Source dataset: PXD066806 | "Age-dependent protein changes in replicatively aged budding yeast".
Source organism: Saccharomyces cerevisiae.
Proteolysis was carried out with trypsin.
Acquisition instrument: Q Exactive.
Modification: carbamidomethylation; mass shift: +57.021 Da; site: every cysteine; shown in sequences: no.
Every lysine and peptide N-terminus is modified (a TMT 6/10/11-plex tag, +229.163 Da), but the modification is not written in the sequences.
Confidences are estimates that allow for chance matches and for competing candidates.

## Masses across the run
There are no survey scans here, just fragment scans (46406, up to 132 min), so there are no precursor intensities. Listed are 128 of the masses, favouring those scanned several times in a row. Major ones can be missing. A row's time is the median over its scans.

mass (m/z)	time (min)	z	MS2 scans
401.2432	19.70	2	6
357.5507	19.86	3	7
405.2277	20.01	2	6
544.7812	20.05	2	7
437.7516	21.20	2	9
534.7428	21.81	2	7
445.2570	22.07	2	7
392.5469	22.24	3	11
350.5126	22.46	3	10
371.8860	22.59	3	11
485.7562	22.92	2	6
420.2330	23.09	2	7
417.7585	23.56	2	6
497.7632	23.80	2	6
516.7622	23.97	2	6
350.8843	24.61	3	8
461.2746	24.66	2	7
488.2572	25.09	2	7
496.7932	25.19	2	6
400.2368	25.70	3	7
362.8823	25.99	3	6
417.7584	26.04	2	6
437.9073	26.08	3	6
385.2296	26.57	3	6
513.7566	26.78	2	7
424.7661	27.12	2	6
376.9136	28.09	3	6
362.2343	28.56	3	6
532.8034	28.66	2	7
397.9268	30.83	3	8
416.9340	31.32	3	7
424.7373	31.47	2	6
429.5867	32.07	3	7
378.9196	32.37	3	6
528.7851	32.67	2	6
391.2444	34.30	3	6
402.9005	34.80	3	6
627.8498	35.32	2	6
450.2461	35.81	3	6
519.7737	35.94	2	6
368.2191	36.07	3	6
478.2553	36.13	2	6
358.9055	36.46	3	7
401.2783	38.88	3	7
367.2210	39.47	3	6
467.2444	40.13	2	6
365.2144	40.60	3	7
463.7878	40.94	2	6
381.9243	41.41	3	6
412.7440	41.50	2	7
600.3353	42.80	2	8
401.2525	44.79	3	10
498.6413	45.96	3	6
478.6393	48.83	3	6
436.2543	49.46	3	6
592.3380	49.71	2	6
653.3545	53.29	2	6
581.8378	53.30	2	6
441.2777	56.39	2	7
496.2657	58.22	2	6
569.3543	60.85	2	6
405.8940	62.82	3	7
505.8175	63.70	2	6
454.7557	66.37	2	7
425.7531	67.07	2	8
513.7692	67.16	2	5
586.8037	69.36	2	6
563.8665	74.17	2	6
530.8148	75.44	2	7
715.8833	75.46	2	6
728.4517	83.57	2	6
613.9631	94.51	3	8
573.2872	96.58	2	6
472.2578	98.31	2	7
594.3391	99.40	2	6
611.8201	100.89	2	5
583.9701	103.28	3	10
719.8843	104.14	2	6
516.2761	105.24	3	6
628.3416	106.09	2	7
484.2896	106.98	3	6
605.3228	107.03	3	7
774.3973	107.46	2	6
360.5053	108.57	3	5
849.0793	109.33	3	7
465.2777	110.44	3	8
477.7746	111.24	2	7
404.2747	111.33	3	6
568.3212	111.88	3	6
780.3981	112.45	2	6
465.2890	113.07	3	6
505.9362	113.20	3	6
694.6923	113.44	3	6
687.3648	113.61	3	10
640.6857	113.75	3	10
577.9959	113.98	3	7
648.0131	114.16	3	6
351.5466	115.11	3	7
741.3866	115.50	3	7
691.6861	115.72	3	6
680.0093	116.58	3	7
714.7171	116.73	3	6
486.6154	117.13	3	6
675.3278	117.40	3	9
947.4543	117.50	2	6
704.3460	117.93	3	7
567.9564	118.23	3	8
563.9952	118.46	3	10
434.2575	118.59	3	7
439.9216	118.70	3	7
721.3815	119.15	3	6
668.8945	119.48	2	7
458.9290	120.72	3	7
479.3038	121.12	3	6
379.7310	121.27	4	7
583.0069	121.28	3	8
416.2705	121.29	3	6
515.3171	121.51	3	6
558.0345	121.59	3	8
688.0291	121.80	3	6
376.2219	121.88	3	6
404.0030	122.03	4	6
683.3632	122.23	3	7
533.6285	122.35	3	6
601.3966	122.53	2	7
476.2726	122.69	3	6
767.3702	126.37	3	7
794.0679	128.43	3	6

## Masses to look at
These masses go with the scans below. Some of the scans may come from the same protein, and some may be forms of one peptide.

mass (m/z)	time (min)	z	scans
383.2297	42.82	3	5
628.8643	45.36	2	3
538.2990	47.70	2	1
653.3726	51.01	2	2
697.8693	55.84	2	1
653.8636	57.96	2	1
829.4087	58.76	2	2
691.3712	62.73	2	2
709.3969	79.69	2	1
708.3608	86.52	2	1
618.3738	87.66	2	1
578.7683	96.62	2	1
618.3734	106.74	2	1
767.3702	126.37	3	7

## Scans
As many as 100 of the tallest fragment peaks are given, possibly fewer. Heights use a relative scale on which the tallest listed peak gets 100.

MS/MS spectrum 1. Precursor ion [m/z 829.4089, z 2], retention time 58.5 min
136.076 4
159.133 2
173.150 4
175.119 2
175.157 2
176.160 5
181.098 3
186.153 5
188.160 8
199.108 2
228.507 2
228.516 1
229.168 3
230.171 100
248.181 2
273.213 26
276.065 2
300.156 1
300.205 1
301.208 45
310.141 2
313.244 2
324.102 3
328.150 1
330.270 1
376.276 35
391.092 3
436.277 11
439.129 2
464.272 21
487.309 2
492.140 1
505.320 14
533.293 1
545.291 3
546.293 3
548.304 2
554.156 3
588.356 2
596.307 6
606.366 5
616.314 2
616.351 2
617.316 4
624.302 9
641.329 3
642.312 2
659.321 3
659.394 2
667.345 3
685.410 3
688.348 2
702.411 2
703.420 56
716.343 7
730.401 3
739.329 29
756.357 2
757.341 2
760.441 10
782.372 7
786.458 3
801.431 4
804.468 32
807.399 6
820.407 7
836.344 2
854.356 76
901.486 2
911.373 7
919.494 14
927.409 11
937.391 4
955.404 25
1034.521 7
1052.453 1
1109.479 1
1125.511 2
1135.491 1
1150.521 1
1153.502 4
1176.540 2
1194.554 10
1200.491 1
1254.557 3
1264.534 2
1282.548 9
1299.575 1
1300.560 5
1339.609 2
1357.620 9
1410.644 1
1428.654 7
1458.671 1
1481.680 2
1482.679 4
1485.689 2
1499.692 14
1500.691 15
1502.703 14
Identified fragments: 376.276 y1 +K; 505.320 y2 +E; 606.366 y3 +T; 703.420 y4 +P; 804.468 y5 +T; 919.494 y6 +D; 1034.521 y7 +D; 1194.554 y8 +C; 1357.620 y9 +Y; 301.208 b1 +A; 464.272 b2 +Y; 624.302 b3 +C; 739.329 b4 +D; 854.356 b5 +D; 955.404 b6 +T; 1052.453 b7 +P; 1153.502 b8 +T; 1282.548 b9 +E; 487.309 y2-H2O; 588.356 y3-H2O; 685.410 y4-H2O; 786.458 y5-H2O; 901.486 y6-H2O; 1176.540 y8-H2O; 1339.609 y9-H2O; 836.344 b5-H2O; 937.391 b6-H2O; 1135.491 b8-H2O; 1264.534 b9-H2O; 273.213 a1; 436.277 a2; 596.307 a3; 927.409 a6; 1125.511 a8; 1254.557 a9; 820.407 precursor-H2O(2+); 181.098 internal-TP-H2O; 199.108 internal-TP; 276.065 internal-CD; 300.156 internal-TPT; 310.141 internal-PTE-H2O; 324.102 internal-YC; 328.150 internal-PTE; 391.092 internal-CDD; 439.129 internal-YCD; 492.140 internal-CDDT; 554.156 internal-YCDD; 136.076 imm(Y); 230.171 whole tag
Peptide call: AYCDDTPTEK
Confidence: high, 99%
From: Glutamate--tRNA ligase, cytoplasmic (GUS1, P46655)

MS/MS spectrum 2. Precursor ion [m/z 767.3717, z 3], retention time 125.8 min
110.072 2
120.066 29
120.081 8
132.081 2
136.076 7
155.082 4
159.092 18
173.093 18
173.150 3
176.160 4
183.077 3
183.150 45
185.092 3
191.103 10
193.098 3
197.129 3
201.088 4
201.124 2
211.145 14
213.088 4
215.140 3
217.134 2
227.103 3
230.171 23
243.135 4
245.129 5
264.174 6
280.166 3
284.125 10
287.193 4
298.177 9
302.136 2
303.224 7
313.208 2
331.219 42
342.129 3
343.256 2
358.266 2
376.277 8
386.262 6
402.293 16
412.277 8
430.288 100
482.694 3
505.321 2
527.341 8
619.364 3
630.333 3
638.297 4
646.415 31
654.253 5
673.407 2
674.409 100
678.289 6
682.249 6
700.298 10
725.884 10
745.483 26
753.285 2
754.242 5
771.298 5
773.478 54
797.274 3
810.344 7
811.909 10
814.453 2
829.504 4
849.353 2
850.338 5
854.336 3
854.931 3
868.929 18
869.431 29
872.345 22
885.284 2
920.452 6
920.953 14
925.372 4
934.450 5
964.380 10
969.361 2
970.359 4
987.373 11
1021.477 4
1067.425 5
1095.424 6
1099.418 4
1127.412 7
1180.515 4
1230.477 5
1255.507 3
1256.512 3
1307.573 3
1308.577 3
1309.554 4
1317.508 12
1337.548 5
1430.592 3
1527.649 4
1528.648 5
Identified fragments: none made
Peptide call: not identified

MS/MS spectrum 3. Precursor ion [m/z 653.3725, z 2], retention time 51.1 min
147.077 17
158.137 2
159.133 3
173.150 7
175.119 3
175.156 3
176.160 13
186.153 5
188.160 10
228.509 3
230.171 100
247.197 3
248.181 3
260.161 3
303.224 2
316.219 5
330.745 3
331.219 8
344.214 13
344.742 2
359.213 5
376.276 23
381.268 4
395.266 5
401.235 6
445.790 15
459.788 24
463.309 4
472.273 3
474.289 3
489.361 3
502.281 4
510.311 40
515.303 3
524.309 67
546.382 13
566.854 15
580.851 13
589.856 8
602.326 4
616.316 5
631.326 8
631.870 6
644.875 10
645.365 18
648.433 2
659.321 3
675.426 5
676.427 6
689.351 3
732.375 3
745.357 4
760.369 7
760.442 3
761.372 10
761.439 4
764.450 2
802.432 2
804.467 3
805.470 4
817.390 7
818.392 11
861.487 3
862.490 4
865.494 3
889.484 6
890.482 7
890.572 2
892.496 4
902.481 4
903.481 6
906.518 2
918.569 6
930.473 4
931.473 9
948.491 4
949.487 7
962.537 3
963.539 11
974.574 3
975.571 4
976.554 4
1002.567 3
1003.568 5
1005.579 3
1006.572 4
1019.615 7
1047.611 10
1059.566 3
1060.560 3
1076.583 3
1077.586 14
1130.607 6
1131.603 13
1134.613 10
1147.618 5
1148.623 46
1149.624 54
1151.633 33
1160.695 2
Identified fragments: 376.276 y1 +K; 489.361 y2 +L; 546.382 y3 +G; 675.426 y4 +E; 804.467 y5 +E; 962.537 y7 +GT; 344.214 b1 +N; 401.235 b2 +G; 502.281 b3 +T; 631.326 b4 +E; 760.369 b5 +E; 817.390 b6 +G; 930.473 b7 +L; 316.219 a1; 474.289 a3; 732.375 a5; 902.481 a7; 230.171 whole tag
Peptide call: NGTEEGLK
Confidence: fairly high, 90%
From: Glutamate--tRNA ligase, cytoplasmic (GUS1, P46655) (or a close relative)

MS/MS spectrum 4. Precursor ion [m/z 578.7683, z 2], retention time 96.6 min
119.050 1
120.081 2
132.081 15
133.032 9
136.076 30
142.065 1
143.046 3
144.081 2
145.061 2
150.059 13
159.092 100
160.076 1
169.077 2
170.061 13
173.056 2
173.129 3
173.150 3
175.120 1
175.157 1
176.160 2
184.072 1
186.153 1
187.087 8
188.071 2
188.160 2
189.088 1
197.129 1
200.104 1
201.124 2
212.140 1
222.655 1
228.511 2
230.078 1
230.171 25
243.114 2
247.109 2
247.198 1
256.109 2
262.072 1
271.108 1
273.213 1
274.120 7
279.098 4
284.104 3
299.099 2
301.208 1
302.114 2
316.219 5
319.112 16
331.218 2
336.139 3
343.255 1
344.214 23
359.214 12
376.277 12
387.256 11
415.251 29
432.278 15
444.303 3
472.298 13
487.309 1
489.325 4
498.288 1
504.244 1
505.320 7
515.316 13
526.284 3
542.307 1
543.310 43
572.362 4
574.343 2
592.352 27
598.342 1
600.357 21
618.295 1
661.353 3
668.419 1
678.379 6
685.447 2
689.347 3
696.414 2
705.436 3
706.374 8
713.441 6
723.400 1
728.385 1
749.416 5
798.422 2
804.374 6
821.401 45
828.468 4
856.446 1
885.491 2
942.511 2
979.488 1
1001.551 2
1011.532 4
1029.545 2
Identified fragments: 150.059 y1 +M; 336.139 y2 +W; 344.214 b1 +N; 415.251 b2 +A; 543.310 b3 +Q; 706.374 b4 +Y; 821.401 b5 +D; 526.284 b3-NH3; 689.347 b4-NH3; 804.374 b5-NH3; 316.219 a1; 387.256 a2; 515.316 a3; 678.379 a4; 200.104 internal-AQ; 274.120 internal-DW-CO; 279.098 internal-YD; 302.114 internal-DW; 136.076 imm(Y); 159.092 imm(W); 230.171 whole tag
Peptide call: NAQYDWM
Confidence: high, 98%
From: Glutamate--tRNA ligase, cytoplasmic (GUS1, P46655)

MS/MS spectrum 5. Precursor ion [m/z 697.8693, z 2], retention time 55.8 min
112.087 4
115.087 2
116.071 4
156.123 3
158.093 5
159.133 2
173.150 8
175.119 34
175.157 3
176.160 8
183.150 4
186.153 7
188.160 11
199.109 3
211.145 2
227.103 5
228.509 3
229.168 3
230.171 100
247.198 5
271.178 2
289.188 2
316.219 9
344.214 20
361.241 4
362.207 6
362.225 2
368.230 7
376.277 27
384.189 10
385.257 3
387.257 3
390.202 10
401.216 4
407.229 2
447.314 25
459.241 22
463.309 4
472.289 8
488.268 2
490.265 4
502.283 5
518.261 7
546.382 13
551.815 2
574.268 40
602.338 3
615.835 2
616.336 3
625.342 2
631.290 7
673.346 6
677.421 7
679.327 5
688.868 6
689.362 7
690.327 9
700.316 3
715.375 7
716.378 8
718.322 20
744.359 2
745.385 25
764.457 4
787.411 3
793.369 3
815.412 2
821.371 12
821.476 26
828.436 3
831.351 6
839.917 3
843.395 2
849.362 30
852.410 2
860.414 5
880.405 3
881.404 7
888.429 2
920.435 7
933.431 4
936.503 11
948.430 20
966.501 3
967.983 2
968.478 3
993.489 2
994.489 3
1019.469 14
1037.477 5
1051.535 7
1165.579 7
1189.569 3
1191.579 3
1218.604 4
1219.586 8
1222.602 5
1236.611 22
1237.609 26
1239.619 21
Identified fragments: 376.277 y1 +K; 447.314 y2 +A; 546.382 y3 +V; 677.421 y4 +M; 764.457 y5 +S; 821.476 y6 +G; 936.503 y7 +D; 1051.535 y8 +D; 344.214 b1 +N; 459.241 b2 +D; 574.268 b3 +D; 631.290 b4 +G; 718.322 b5 +S; 849.362 b6 +M; 948.430 b7 +V; 1019.469 b8 +A; 700.316 b5-H2O; 831.351 b6-H2O; 316.219 a1; 690.327 a5; 821.371 a6; 920.435 a7; 688.868 precursor-H2O(2+); 689.362 precursor-NH3(2+); 230.171 whole tag
Peptide call: NDDGSMVAK
Confidence: high, 99%
From: Glutamate--tRNA ligase, cytoplasmic (GUS1, P46655)

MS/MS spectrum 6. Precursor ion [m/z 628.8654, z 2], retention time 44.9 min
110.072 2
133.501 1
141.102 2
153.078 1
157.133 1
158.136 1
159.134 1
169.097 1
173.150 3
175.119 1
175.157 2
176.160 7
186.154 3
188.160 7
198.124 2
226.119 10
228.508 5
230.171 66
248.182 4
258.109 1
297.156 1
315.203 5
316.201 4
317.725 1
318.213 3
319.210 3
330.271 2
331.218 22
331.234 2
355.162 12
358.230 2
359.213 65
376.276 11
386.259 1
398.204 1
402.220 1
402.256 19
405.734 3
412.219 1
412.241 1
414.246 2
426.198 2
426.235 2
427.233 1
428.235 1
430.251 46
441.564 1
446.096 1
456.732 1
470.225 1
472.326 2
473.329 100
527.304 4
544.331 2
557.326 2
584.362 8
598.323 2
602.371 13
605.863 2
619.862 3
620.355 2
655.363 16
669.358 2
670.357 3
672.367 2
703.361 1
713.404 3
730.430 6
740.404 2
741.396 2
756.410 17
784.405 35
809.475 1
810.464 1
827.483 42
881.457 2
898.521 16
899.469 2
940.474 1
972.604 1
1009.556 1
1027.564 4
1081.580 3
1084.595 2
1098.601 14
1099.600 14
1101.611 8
Identified fragments: 376.276 y1 +K; 473.329 y2 +P; 602.371 y3 +E; 730.430 y4 +Q; 827.483 y5 +P; 414.246 y5(2+); 898.521 y6 +A; 359.213 b1 +E; 430.251 b2 +A; 527.304 b3 +P; 655.363 b4 +Q; 784.405 b5 +E; 881.457 b6 +P; 584.362 y3-H2O; 713.404 y4-NH3; 809.475 y5-H2O; 810.464 y5-NH3; 405.734 y5-NH3(2+); 412.241 b2-H2O; 331.218 a1; 402.256 a2; 756.410 a5; 619.862 precursor-H2O(2+); 620.355 precursor-NH3(2+); 141.102 internal-AP-CO; 169.097 internal-AP; 198.124 internal-PQ-CO; 226.119 internal-PQ; 258.109 internal-QE; 297.156 internal-APQ; 355.162 internal-PQE; 426.198 internal-APQE; 230.171 whole tag
Peptide call: EAPQEPK
Confidence: high, 99%
From: Glutamate--tRNA ligase, cytoplasmic (GUS1, P46655)

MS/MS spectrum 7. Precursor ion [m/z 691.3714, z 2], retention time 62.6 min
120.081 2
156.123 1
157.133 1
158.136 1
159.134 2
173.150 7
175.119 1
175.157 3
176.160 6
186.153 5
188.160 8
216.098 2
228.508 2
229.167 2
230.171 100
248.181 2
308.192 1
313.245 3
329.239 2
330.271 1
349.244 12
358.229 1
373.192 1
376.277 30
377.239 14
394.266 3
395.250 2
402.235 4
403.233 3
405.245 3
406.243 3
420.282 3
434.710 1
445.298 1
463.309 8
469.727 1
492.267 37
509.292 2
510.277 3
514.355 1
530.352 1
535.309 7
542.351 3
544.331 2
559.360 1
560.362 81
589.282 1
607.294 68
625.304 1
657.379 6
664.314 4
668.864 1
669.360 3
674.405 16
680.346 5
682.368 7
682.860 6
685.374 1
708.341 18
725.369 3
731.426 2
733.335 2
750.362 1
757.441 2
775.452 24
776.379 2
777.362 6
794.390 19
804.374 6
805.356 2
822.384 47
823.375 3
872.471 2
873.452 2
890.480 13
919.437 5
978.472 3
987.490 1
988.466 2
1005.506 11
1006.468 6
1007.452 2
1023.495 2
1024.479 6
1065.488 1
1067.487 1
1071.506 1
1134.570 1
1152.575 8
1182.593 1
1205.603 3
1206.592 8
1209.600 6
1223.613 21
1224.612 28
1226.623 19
Identified fragments: 376.277 y1 +K; 463.309 y2 +S; 560.362 y3 +P; 674.405 y4 +N; 775.452 y5 +T; 890.480 y6 +D; 1005.506 y7 +D; 377.239 b1 +F; 492.267 b2 +D; 607.294 b3 +D; 708.341 b4 +T; 822.384 b5 +N; 919.437 b6 +P; 1006.468 b7 +S; 445.298 y2-H2O; 542.351 y3-H2O; 657.379 y4-NH3; 757.441 y5-H2O; 872.471 y6-H2O; 873.452 y6-NH3; 987.490 y7-H2O; 589.282 b3-H2O; 804.374 b5-H2O; 805.356 b5-NH3; 988.466 b7-H2O; 349.244 a1; 680.346 a4; 794.390 a5; 978.472 a7; 682.368 precursor-H2O(2+); 682.860 precursor-NH3(2+); 216.098 internal-TN; 120.081 imm(F); 230.171 whole tag
Peptide call: FDDTNPSK
Confidence: high, 99%
From: Glutamate--tRNA ligase, cytoplasmic (GUS1, P46655)

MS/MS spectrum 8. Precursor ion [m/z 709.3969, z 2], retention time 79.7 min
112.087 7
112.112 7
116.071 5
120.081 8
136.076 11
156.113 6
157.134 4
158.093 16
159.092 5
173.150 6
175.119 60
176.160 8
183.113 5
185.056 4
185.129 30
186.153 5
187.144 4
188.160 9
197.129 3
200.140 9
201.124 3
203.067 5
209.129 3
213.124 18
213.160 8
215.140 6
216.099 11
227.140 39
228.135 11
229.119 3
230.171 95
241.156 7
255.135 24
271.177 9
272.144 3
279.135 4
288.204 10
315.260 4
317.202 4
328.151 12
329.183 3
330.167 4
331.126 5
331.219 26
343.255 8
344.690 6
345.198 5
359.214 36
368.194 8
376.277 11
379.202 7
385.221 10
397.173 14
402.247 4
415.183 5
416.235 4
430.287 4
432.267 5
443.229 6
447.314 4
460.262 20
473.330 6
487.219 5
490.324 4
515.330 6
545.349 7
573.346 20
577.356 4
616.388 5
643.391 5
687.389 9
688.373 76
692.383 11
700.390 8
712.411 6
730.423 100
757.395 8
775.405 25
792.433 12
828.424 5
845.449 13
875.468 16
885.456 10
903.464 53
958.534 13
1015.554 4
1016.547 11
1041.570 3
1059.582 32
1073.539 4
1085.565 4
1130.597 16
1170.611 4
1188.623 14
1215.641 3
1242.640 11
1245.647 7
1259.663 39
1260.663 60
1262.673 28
Identified fragments: 175.119 y1 +R; 288.204 y2 +L; 402.247 y3 +N; 515.330 y4 +L; 643.391 y5 +Q; 730.423 y6 +S; 845.449 y7 +D; 958.534 y8 +L; 1059.582 y9 +T; 359.214 b1 +E; 460.262 b2 +T; 573.346 b3 +L; 688.373 b4 +D; 775.405 b5 +S; 903.464 b6 +Q; 1016.547 b7 +L; 1130.597 b8 +N; 158.093 y1-NH3; 271.177 y2-NH3; 385.221 y3-NH3; 712.411 y6-H2O; 828.424 y7-NH3; 1041.570 y9-H2O; 757.395 b5-H2O; 885.456 b6-H2O; 331.219 a1; 432.267 a2; 545.349 a3; 875.468 a6; 700.390 precursor-H2O(2+); 185.056 internal-DS-H2O; 187.144 internal-TL-CO; 197.129 internal-TL-H2O; 200.140 internal-LN-CO; 201.124 internal-LD-CO; 203.067 internal-DS; 215.140 internal-TL; 216.099 internal-SQ; 228.135 internal-LN; 229.119 internal-LD; 329.183 internal-SQL; 330.167 internal-TLD; 331.126 internal-DSQ; 443.229 internal-SQLN; 112.087 imm(R-NH3); 230.171 whole tag
Peptide call: ETLDSQLNLR
Confidence: high, 99%
From: Glutamate--tRNA ligase, cytoplasmic (GUS1, P46655)

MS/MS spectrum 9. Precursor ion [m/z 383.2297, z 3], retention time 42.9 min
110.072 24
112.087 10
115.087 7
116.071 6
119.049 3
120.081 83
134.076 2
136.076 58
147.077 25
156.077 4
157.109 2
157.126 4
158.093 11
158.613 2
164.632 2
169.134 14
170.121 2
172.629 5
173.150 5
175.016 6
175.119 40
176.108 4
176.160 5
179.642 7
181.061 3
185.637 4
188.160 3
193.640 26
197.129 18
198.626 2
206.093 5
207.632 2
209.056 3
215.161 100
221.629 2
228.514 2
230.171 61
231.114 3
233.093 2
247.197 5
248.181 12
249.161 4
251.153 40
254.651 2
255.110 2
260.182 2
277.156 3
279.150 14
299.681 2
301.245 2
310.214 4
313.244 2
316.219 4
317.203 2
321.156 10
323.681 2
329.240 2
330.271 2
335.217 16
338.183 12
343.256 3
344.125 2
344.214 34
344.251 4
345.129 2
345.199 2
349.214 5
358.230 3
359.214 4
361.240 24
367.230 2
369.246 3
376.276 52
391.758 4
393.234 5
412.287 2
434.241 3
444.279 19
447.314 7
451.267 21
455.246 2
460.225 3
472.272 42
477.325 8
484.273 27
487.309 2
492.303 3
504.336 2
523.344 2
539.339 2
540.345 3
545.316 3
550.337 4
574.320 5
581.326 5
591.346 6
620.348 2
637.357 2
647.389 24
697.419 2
Identified fragments: 175.119 y1 +R; 338.183 y2 +Y; 451.267 y3 +I; 550.337 y4 +V; 647.389 y5 +P; 193.640 b1(2+) +R; 251.153 b2(2+) +D; 299.681 b3(2+) +P; 697.419 b4 +V; 349.214 b4(2+); 157.109 y1-H2O; 158.093 y1-NH3; 321.156 y2-NH3; 434.241 y3-NH3; 484.273 b2-NH3; 581.326 b3-NH3; 310.214 internal-PVI; 112.087 imm(R-NH3); 136.076 imm(Y); 230.171 whole tag
Peptide call: RDPVIYR
Confidence: high, 99%
From: Glutamate--tRNA ligase, cytoplasmic (GUS1, P46655)

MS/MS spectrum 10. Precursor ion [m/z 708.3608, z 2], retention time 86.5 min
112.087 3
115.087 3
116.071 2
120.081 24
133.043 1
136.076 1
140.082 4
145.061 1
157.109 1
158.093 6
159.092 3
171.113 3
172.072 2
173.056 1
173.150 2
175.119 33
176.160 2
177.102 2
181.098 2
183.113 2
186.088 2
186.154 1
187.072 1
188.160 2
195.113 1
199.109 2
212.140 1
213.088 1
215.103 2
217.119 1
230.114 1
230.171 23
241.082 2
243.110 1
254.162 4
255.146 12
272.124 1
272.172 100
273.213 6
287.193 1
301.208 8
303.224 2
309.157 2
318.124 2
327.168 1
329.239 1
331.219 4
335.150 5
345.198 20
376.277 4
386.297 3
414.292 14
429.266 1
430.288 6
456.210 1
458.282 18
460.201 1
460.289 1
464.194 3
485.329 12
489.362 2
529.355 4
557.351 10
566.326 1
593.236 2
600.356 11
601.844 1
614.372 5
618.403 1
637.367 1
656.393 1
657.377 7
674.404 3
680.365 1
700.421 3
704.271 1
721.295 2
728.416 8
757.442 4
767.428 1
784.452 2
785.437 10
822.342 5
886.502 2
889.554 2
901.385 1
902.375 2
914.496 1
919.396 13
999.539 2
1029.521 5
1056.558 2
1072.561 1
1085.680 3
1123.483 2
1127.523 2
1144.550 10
Identified fragments: 175.119 y1 +R; 272.172 y2 +P; 345.198 b1 +D; 458.282 b2 +L; 557.351 b3 +V; 614.372 b4 +G; 728.416 b5 +N; 914.496 b6 +W; 1029.521 b7 +D; 1144.550 b8 +D; 157.109 y1-H2O; 158.093 y1-NH3; 254.162 y2-H2O; 255.146 y2-NH3; 1127.523 b8-NH3; 430.288 a2; 529.355 a3; 700.421 a5; 886.502 a6; 172.072 internal-GN; 213.088 internal-DP; 112.087 imm(R-NH3); 159.092 imm(W); 230.171 whole tag
Peptide call: DLVGNWDDPR
Confidence: high, 99%
From: Glutamate--tRNA ligase, cytoplasmic (GUS1, P46655)

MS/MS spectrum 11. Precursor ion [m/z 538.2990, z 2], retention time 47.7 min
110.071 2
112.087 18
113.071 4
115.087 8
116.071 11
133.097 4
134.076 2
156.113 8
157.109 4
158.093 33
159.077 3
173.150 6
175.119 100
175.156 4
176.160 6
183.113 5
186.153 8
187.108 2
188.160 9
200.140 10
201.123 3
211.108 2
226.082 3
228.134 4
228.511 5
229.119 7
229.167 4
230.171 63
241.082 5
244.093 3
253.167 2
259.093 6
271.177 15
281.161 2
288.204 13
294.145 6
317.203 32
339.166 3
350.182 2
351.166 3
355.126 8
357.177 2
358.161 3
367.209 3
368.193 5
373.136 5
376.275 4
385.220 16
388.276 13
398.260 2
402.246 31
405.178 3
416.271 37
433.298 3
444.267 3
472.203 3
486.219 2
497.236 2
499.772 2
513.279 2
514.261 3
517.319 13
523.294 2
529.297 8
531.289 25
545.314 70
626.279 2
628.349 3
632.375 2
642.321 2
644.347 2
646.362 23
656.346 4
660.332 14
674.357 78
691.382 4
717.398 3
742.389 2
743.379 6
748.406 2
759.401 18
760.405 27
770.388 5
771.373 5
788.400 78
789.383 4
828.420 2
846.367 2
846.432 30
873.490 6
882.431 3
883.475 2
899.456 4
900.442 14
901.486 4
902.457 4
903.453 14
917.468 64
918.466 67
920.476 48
Identified fragments: 175.119 y1 +R; 288.204 y2 +L; 402.246 y3 +N; 531.289 y4 +E; 660.332 y5 +E; 759.401 y6 +V; 317.203 b1 +S; 416.271 b2 +V; 545.314 b3 +E; 674.357 b4 +E; 788.400 b5 +N; 901.486 b6 +L; 157.109 y1-H2O; 158.093 y1-NH3; 271.177 y2-NH3; 385.220 y3-NH3; 513.279 y4-H2O; 514.261 y4-NH3; 642.321 y5-H2O; 398.260 b2-H2O; 656.346 b4-H2O; 770.388 b5-H2O; 771.373 b5-NH3; 883.475 b6-H2O; 388.276 a2; 517.319 a3; 646.362 a4; 760.405 a5; 873.490 a6; 529.297 precursor-H2O(2+); 200.140 internal-NL-CO; 201.123 internal-VE-CO; 211.108 internal-VE-H2O; 226.082 internal-EN-H2O; 228.134 internal-NL; 229.119 internal-VE; 241.082 internal-EE-H2O; 244.093 internal-EN; 259.093 internal-EE; 339.166 internal-ENL-H2O; 355.126 internal-EEN-H2O; 357.177 internal-ENL; 358.161 internal-VEE; 373.136 internal-EEN; 472.203 internal-VEEN; 486.219 internal-EENL; 112.087 imm(R-NH3); 230.171 whole tag
Peptide call: SVEENLR
Confidence: fairly high, 90%
From: Glutamate--tRNA ligase, cytoplasmic (GUS1, P46655)

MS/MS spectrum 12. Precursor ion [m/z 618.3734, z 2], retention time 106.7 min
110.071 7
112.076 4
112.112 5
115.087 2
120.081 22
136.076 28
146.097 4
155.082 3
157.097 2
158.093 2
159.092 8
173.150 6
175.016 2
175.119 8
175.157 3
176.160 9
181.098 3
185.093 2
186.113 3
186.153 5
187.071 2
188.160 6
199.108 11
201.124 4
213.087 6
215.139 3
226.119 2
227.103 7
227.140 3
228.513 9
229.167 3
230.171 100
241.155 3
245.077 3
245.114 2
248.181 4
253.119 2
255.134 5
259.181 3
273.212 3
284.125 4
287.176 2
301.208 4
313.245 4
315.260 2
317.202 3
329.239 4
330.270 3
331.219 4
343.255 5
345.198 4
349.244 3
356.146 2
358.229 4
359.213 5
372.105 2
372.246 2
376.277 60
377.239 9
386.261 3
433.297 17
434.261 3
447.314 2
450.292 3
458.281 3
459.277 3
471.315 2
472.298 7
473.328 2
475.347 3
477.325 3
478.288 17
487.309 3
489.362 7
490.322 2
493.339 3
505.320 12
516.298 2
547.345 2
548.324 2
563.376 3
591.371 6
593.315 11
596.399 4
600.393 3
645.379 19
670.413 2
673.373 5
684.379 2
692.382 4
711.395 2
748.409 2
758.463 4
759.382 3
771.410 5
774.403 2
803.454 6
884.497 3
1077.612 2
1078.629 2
Identified fragments: 376.277 y1 +K; 433.297 y2 +G; 548.324 y3 +D; 645.379 y4 +P; 758.463 y5 +I; 377.239 b1 +F; 478.288 b2 +T; 591.371 b3 +I; 803.454 b5 +PD; 670.413 b4-H2O; 349.244 a1; 450.292 a2; 563.376 a3; 120.081 imm(F); 230.171 whole tag
Peptide call: FTIPDGK
Confidence: high, 99%
From: Glutamate--tRNA ligase, cytoplasmic (GUS1, P46655)

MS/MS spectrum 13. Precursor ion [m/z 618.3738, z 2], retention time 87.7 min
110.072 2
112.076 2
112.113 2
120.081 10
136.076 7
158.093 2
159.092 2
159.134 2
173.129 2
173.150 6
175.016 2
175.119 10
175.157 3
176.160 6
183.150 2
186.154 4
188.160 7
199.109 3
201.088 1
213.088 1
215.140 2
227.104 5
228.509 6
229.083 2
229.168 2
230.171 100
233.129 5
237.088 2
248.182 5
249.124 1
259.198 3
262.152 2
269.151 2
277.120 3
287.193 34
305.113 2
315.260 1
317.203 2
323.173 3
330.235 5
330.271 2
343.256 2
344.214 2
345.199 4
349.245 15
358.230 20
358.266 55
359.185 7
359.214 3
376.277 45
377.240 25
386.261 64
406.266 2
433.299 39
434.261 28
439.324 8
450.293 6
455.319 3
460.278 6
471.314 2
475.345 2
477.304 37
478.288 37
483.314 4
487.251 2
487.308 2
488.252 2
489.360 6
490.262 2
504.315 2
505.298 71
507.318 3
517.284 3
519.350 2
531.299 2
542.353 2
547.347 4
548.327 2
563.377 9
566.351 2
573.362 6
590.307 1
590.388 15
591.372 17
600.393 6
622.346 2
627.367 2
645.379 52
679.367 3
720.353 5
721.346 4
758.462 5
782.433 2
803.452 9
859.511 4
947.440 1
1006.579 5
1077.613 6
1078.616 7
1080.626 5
Same precursor as scan 12, but 19 min earlier. Recurring here: scan 12's b2, b3, b5, y1, y2, y3, y4 and y5.
Identified fragments: 376.277 y1 +K; 433.299 y2 +G; 548.327 y3 +D; 645.379 y4 +P; 758.462 y5 +I; 859.511 y6 +T; 377.240 b1 +F; 478.288 b2 +T; 591.372 b3 +I; 803.452 b5 +PD; 358.266 y1-H2O; 531.299 y3-NH3; 627.367 y4-H2O; 460.278 b2-H2O; 573.362 b3-H2O; 349.245 a1; 450.293 a2; 563.377 a3; 120.081 imm(F); 230.171 whole tag
Peptide call: FTIPDGK
Confidence: high, 99%
From: Glutamate--tRNA ligase, cytoplasmic (GUS1, P46655)

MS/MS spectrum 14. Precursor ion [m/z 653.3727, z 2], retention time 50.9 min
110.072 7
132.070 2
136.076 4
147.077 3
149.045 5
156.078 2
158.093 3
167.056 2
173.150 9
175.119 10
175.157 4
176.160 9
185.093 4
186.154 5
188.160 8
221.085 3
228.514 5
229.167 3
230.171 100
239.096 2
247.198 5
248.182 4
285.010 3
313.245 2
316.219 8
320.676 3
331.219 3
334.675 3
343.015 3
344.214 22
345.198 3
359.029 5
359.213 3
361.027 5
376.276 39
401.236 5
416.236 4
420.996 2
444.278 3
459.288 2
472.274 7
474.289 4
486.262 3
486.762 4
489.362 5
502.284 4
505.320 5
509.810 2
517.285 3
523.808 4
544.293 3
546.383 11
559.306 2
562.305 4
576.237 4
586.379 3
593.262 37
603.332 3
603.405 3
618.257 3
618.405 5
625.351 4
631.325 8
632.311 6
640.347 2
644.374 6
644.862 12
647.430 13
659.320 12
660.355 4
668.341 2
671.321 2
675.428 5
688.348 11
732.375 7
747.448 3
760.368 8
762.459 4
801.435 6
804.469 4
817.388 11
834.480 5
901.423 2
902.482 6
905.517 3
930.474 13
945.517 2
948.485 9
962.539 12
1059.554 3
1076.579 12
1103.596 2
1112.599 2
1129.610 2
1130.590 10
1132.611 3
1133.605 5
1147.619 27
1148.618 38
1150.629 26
The same precursor as scan 3 and at about the same time. The peaks in common include that scan's b6, b7, y1, y2, y3, y4, y5 and y7.
Identified fragments: 376.276 y1 +K; 489.362 y2 +L; 546.383 y3 +G; 675.428 y4 +E; 804.469 y5 +E; 905.517 y6 +T; 962.539 y7 +G; 344.214 b1 +N; 401.236 b2 +G; 502.284 b3 +T; 631.325 b4 +E; 760.368 b5 +E; 817.388 b6 +G; 930.474 b7 +L; 945.517 y7-NH3; 316.219 a1; 474.289 a3; 603.332 a4; 732.375 a5; 902.482 a7; 644.374 precursor-H2O(2+); 644.862 precursor-NH3(2+); 230.171 whole tag
Peptide call: NGTEEGLK
Confidence: high, 99%
From: Glutamate--tRNA ligase, cytoplasmic (GUS1, P46655) (or a close relative)

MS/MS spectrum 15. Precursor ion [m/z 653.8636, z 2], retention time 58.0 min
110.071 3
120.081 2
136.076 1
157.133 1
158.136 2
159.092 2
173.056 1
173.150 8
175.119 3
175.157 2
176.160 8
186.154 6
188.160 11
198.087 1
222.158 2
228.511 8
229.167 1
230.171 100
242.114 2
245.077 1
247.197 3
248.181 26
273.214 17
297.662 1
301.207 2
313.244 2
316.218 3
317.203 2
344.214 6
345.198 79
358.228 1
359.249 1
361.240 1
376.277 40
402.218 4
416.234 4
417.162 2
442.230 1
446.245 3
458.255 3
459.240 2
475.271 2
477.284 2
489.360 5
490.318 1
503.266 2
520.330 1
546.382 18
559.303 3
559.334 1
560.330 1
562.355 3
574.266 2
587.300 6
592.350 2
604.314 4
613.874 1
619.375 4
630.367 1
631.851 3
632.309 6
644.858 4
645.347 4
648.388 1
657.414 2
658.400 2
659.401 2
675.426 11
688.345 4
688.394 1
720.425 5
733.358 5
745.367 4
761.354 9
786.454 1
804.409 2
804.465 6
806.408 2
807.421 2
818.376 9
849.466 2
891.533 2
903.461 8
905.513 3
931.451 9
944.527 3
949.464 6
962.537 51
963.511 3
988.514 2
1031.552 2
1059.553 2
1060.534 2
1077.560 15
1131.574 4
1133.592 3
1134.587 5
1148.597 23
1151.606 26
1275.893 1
Compared with scan 14, the neutral mass is about 0.98 Da heavier. Recurring here: that scan's y1, y2, y3, y4, y5, y6 and y7. Shifted by that mass: that scan's b1 to 345.198, b2 to 402.218, b3 to 503.266, b4 to 632.309, b5 to 761.354.
Identified fragments: 376.277 y1 +K; 489.360 y2 +L; 546.382 y3 +G; 675.426 y4 +E; 804.465 y5 +E; 905.513 y6 +T; 962.537 y7 +G; 345.198 b1 +N[Deamidated]; 402.218 b2 +G; 503.266 b3 +T; 632.309 b4 +E; 761.354 b5 +E; 818.376 b6 +G; 931.451 b7 +L; 359.249 y1-NH3; 657.414 y4-H2O; 658.400 y4-NH3; 786.454 y5-H2O; 944.527 y7-H2O; 317.203 a1; 475.271 a3; 604.314 a4; 733.358 a5; 903.461 a7; 644.858 precursor-H2O(2+); 417.162 internal-GTEE; 230.171 whole tag
Peptide call: N[Deamidated]GTEEGLK
Confidence: high, 99%
From: Glutamate--tRNA ligase, cytoplasmic (GUS1, P46655) (or a close relative)

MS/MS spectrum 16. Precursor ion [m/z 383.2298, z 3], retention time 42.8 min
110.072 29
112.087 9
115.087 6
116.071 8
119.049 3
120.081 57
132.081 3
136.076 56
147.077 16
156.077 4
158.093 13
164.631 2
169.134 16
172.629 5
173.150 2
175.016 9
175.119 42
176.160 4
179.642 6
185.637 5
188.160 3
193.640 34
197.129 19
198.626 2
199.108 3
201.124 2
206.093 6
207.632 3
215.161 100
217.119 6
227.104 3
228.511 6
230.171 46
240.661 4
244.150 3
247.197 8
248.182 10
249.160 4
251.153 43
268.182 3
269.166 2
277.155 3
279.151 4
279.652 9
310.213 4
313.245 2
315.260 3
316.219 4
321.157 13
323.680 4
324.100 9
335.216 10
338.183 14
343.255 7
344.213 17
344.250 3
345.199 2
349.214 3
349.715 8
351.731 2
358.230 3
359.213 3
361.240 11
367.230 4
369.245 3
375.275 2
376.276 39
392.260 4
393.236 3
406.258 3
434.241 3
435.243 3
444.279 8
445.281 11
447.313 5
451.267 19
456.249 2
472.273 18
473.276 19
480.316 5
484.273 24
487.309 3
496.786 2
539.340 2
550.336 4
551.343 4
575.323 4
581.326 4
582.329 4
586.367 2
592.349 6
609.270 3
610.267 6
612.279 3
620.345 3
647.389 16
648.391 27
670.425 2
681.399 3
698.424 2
The same precursor as scan 9 and at about the same time. The peaks in common include that scan's b1(2+), b2(2+), b4(2+), y1, y2, y3, y4 and y5.
Identified fragments: 175.119 y1 +R; 338.183 y2 +Y; 451.267 y3 +I; 550.336 y4 +V; 647.389 y5 +P; 193.640 b1(2+) +R; 251.153 b2(2+) +D; 349.214 b4(2+) +PV; 158.093 y1-NH3; 321.157 y2-NH3; 434.241 y3-NH3; 484.273 b2-NH3; 581.326 b3-NH3; 310.213 internal-PVI; 473.276 internal-PVIY; 112.087 imm(R-NH3); 136.076 imm(Y); 230.171 whole tag
Peptide call: RDPVIYR
Confidence: high, 99%
From: Glutamate--tRNA ligase, cytoplasmic (GUS1, P46655)

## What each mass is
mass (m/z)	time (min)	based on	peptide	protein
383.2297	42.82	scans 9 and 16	RDPVIYR	GUS1
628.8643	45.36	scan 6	EAPQEPK	GUS1
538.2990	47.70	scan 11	SVEENLR	GUS1
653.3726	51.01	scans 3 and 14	NGTEEGLK	GUS1 (or a close relative)
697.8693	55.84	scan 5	NDDGSMVAK	GUS1
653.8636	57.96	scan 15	N[Deamidated]GTEEGLK	GUS1 (or a close relative)
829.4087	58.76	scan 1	AYCDDTPTEK	GUS1
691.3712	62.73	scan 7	FDDTNPSK	GUS1
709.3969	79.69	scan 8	ETLDSQLNLR	GUS1
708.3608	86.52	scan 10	DLVGNWDDPR	GUS1
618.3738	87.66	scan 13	FTIPDGK	GUS1
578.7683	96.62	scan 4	NAQYDWM	GUS1
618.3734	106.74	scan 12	FTIPDGK	GUS1
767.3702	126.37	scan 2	not assigned	-

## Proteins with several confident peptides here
- Scans 1, 3, 4, 5, 6, 7, 8, 9, 10, 11, 12, 13, 14, 15 and 16: 11 peptides of Glutamate--tRNA ligase, cytoplasmic (GUS1, P46655). These scans cover residues 99-108, 240-247, 293-302, 319-325, 333-340, 357-363, 408-414, 450-459, 527-533, 587-595 and 693-699 of its 708 residues. 1 of the peptides could also come from a close relative.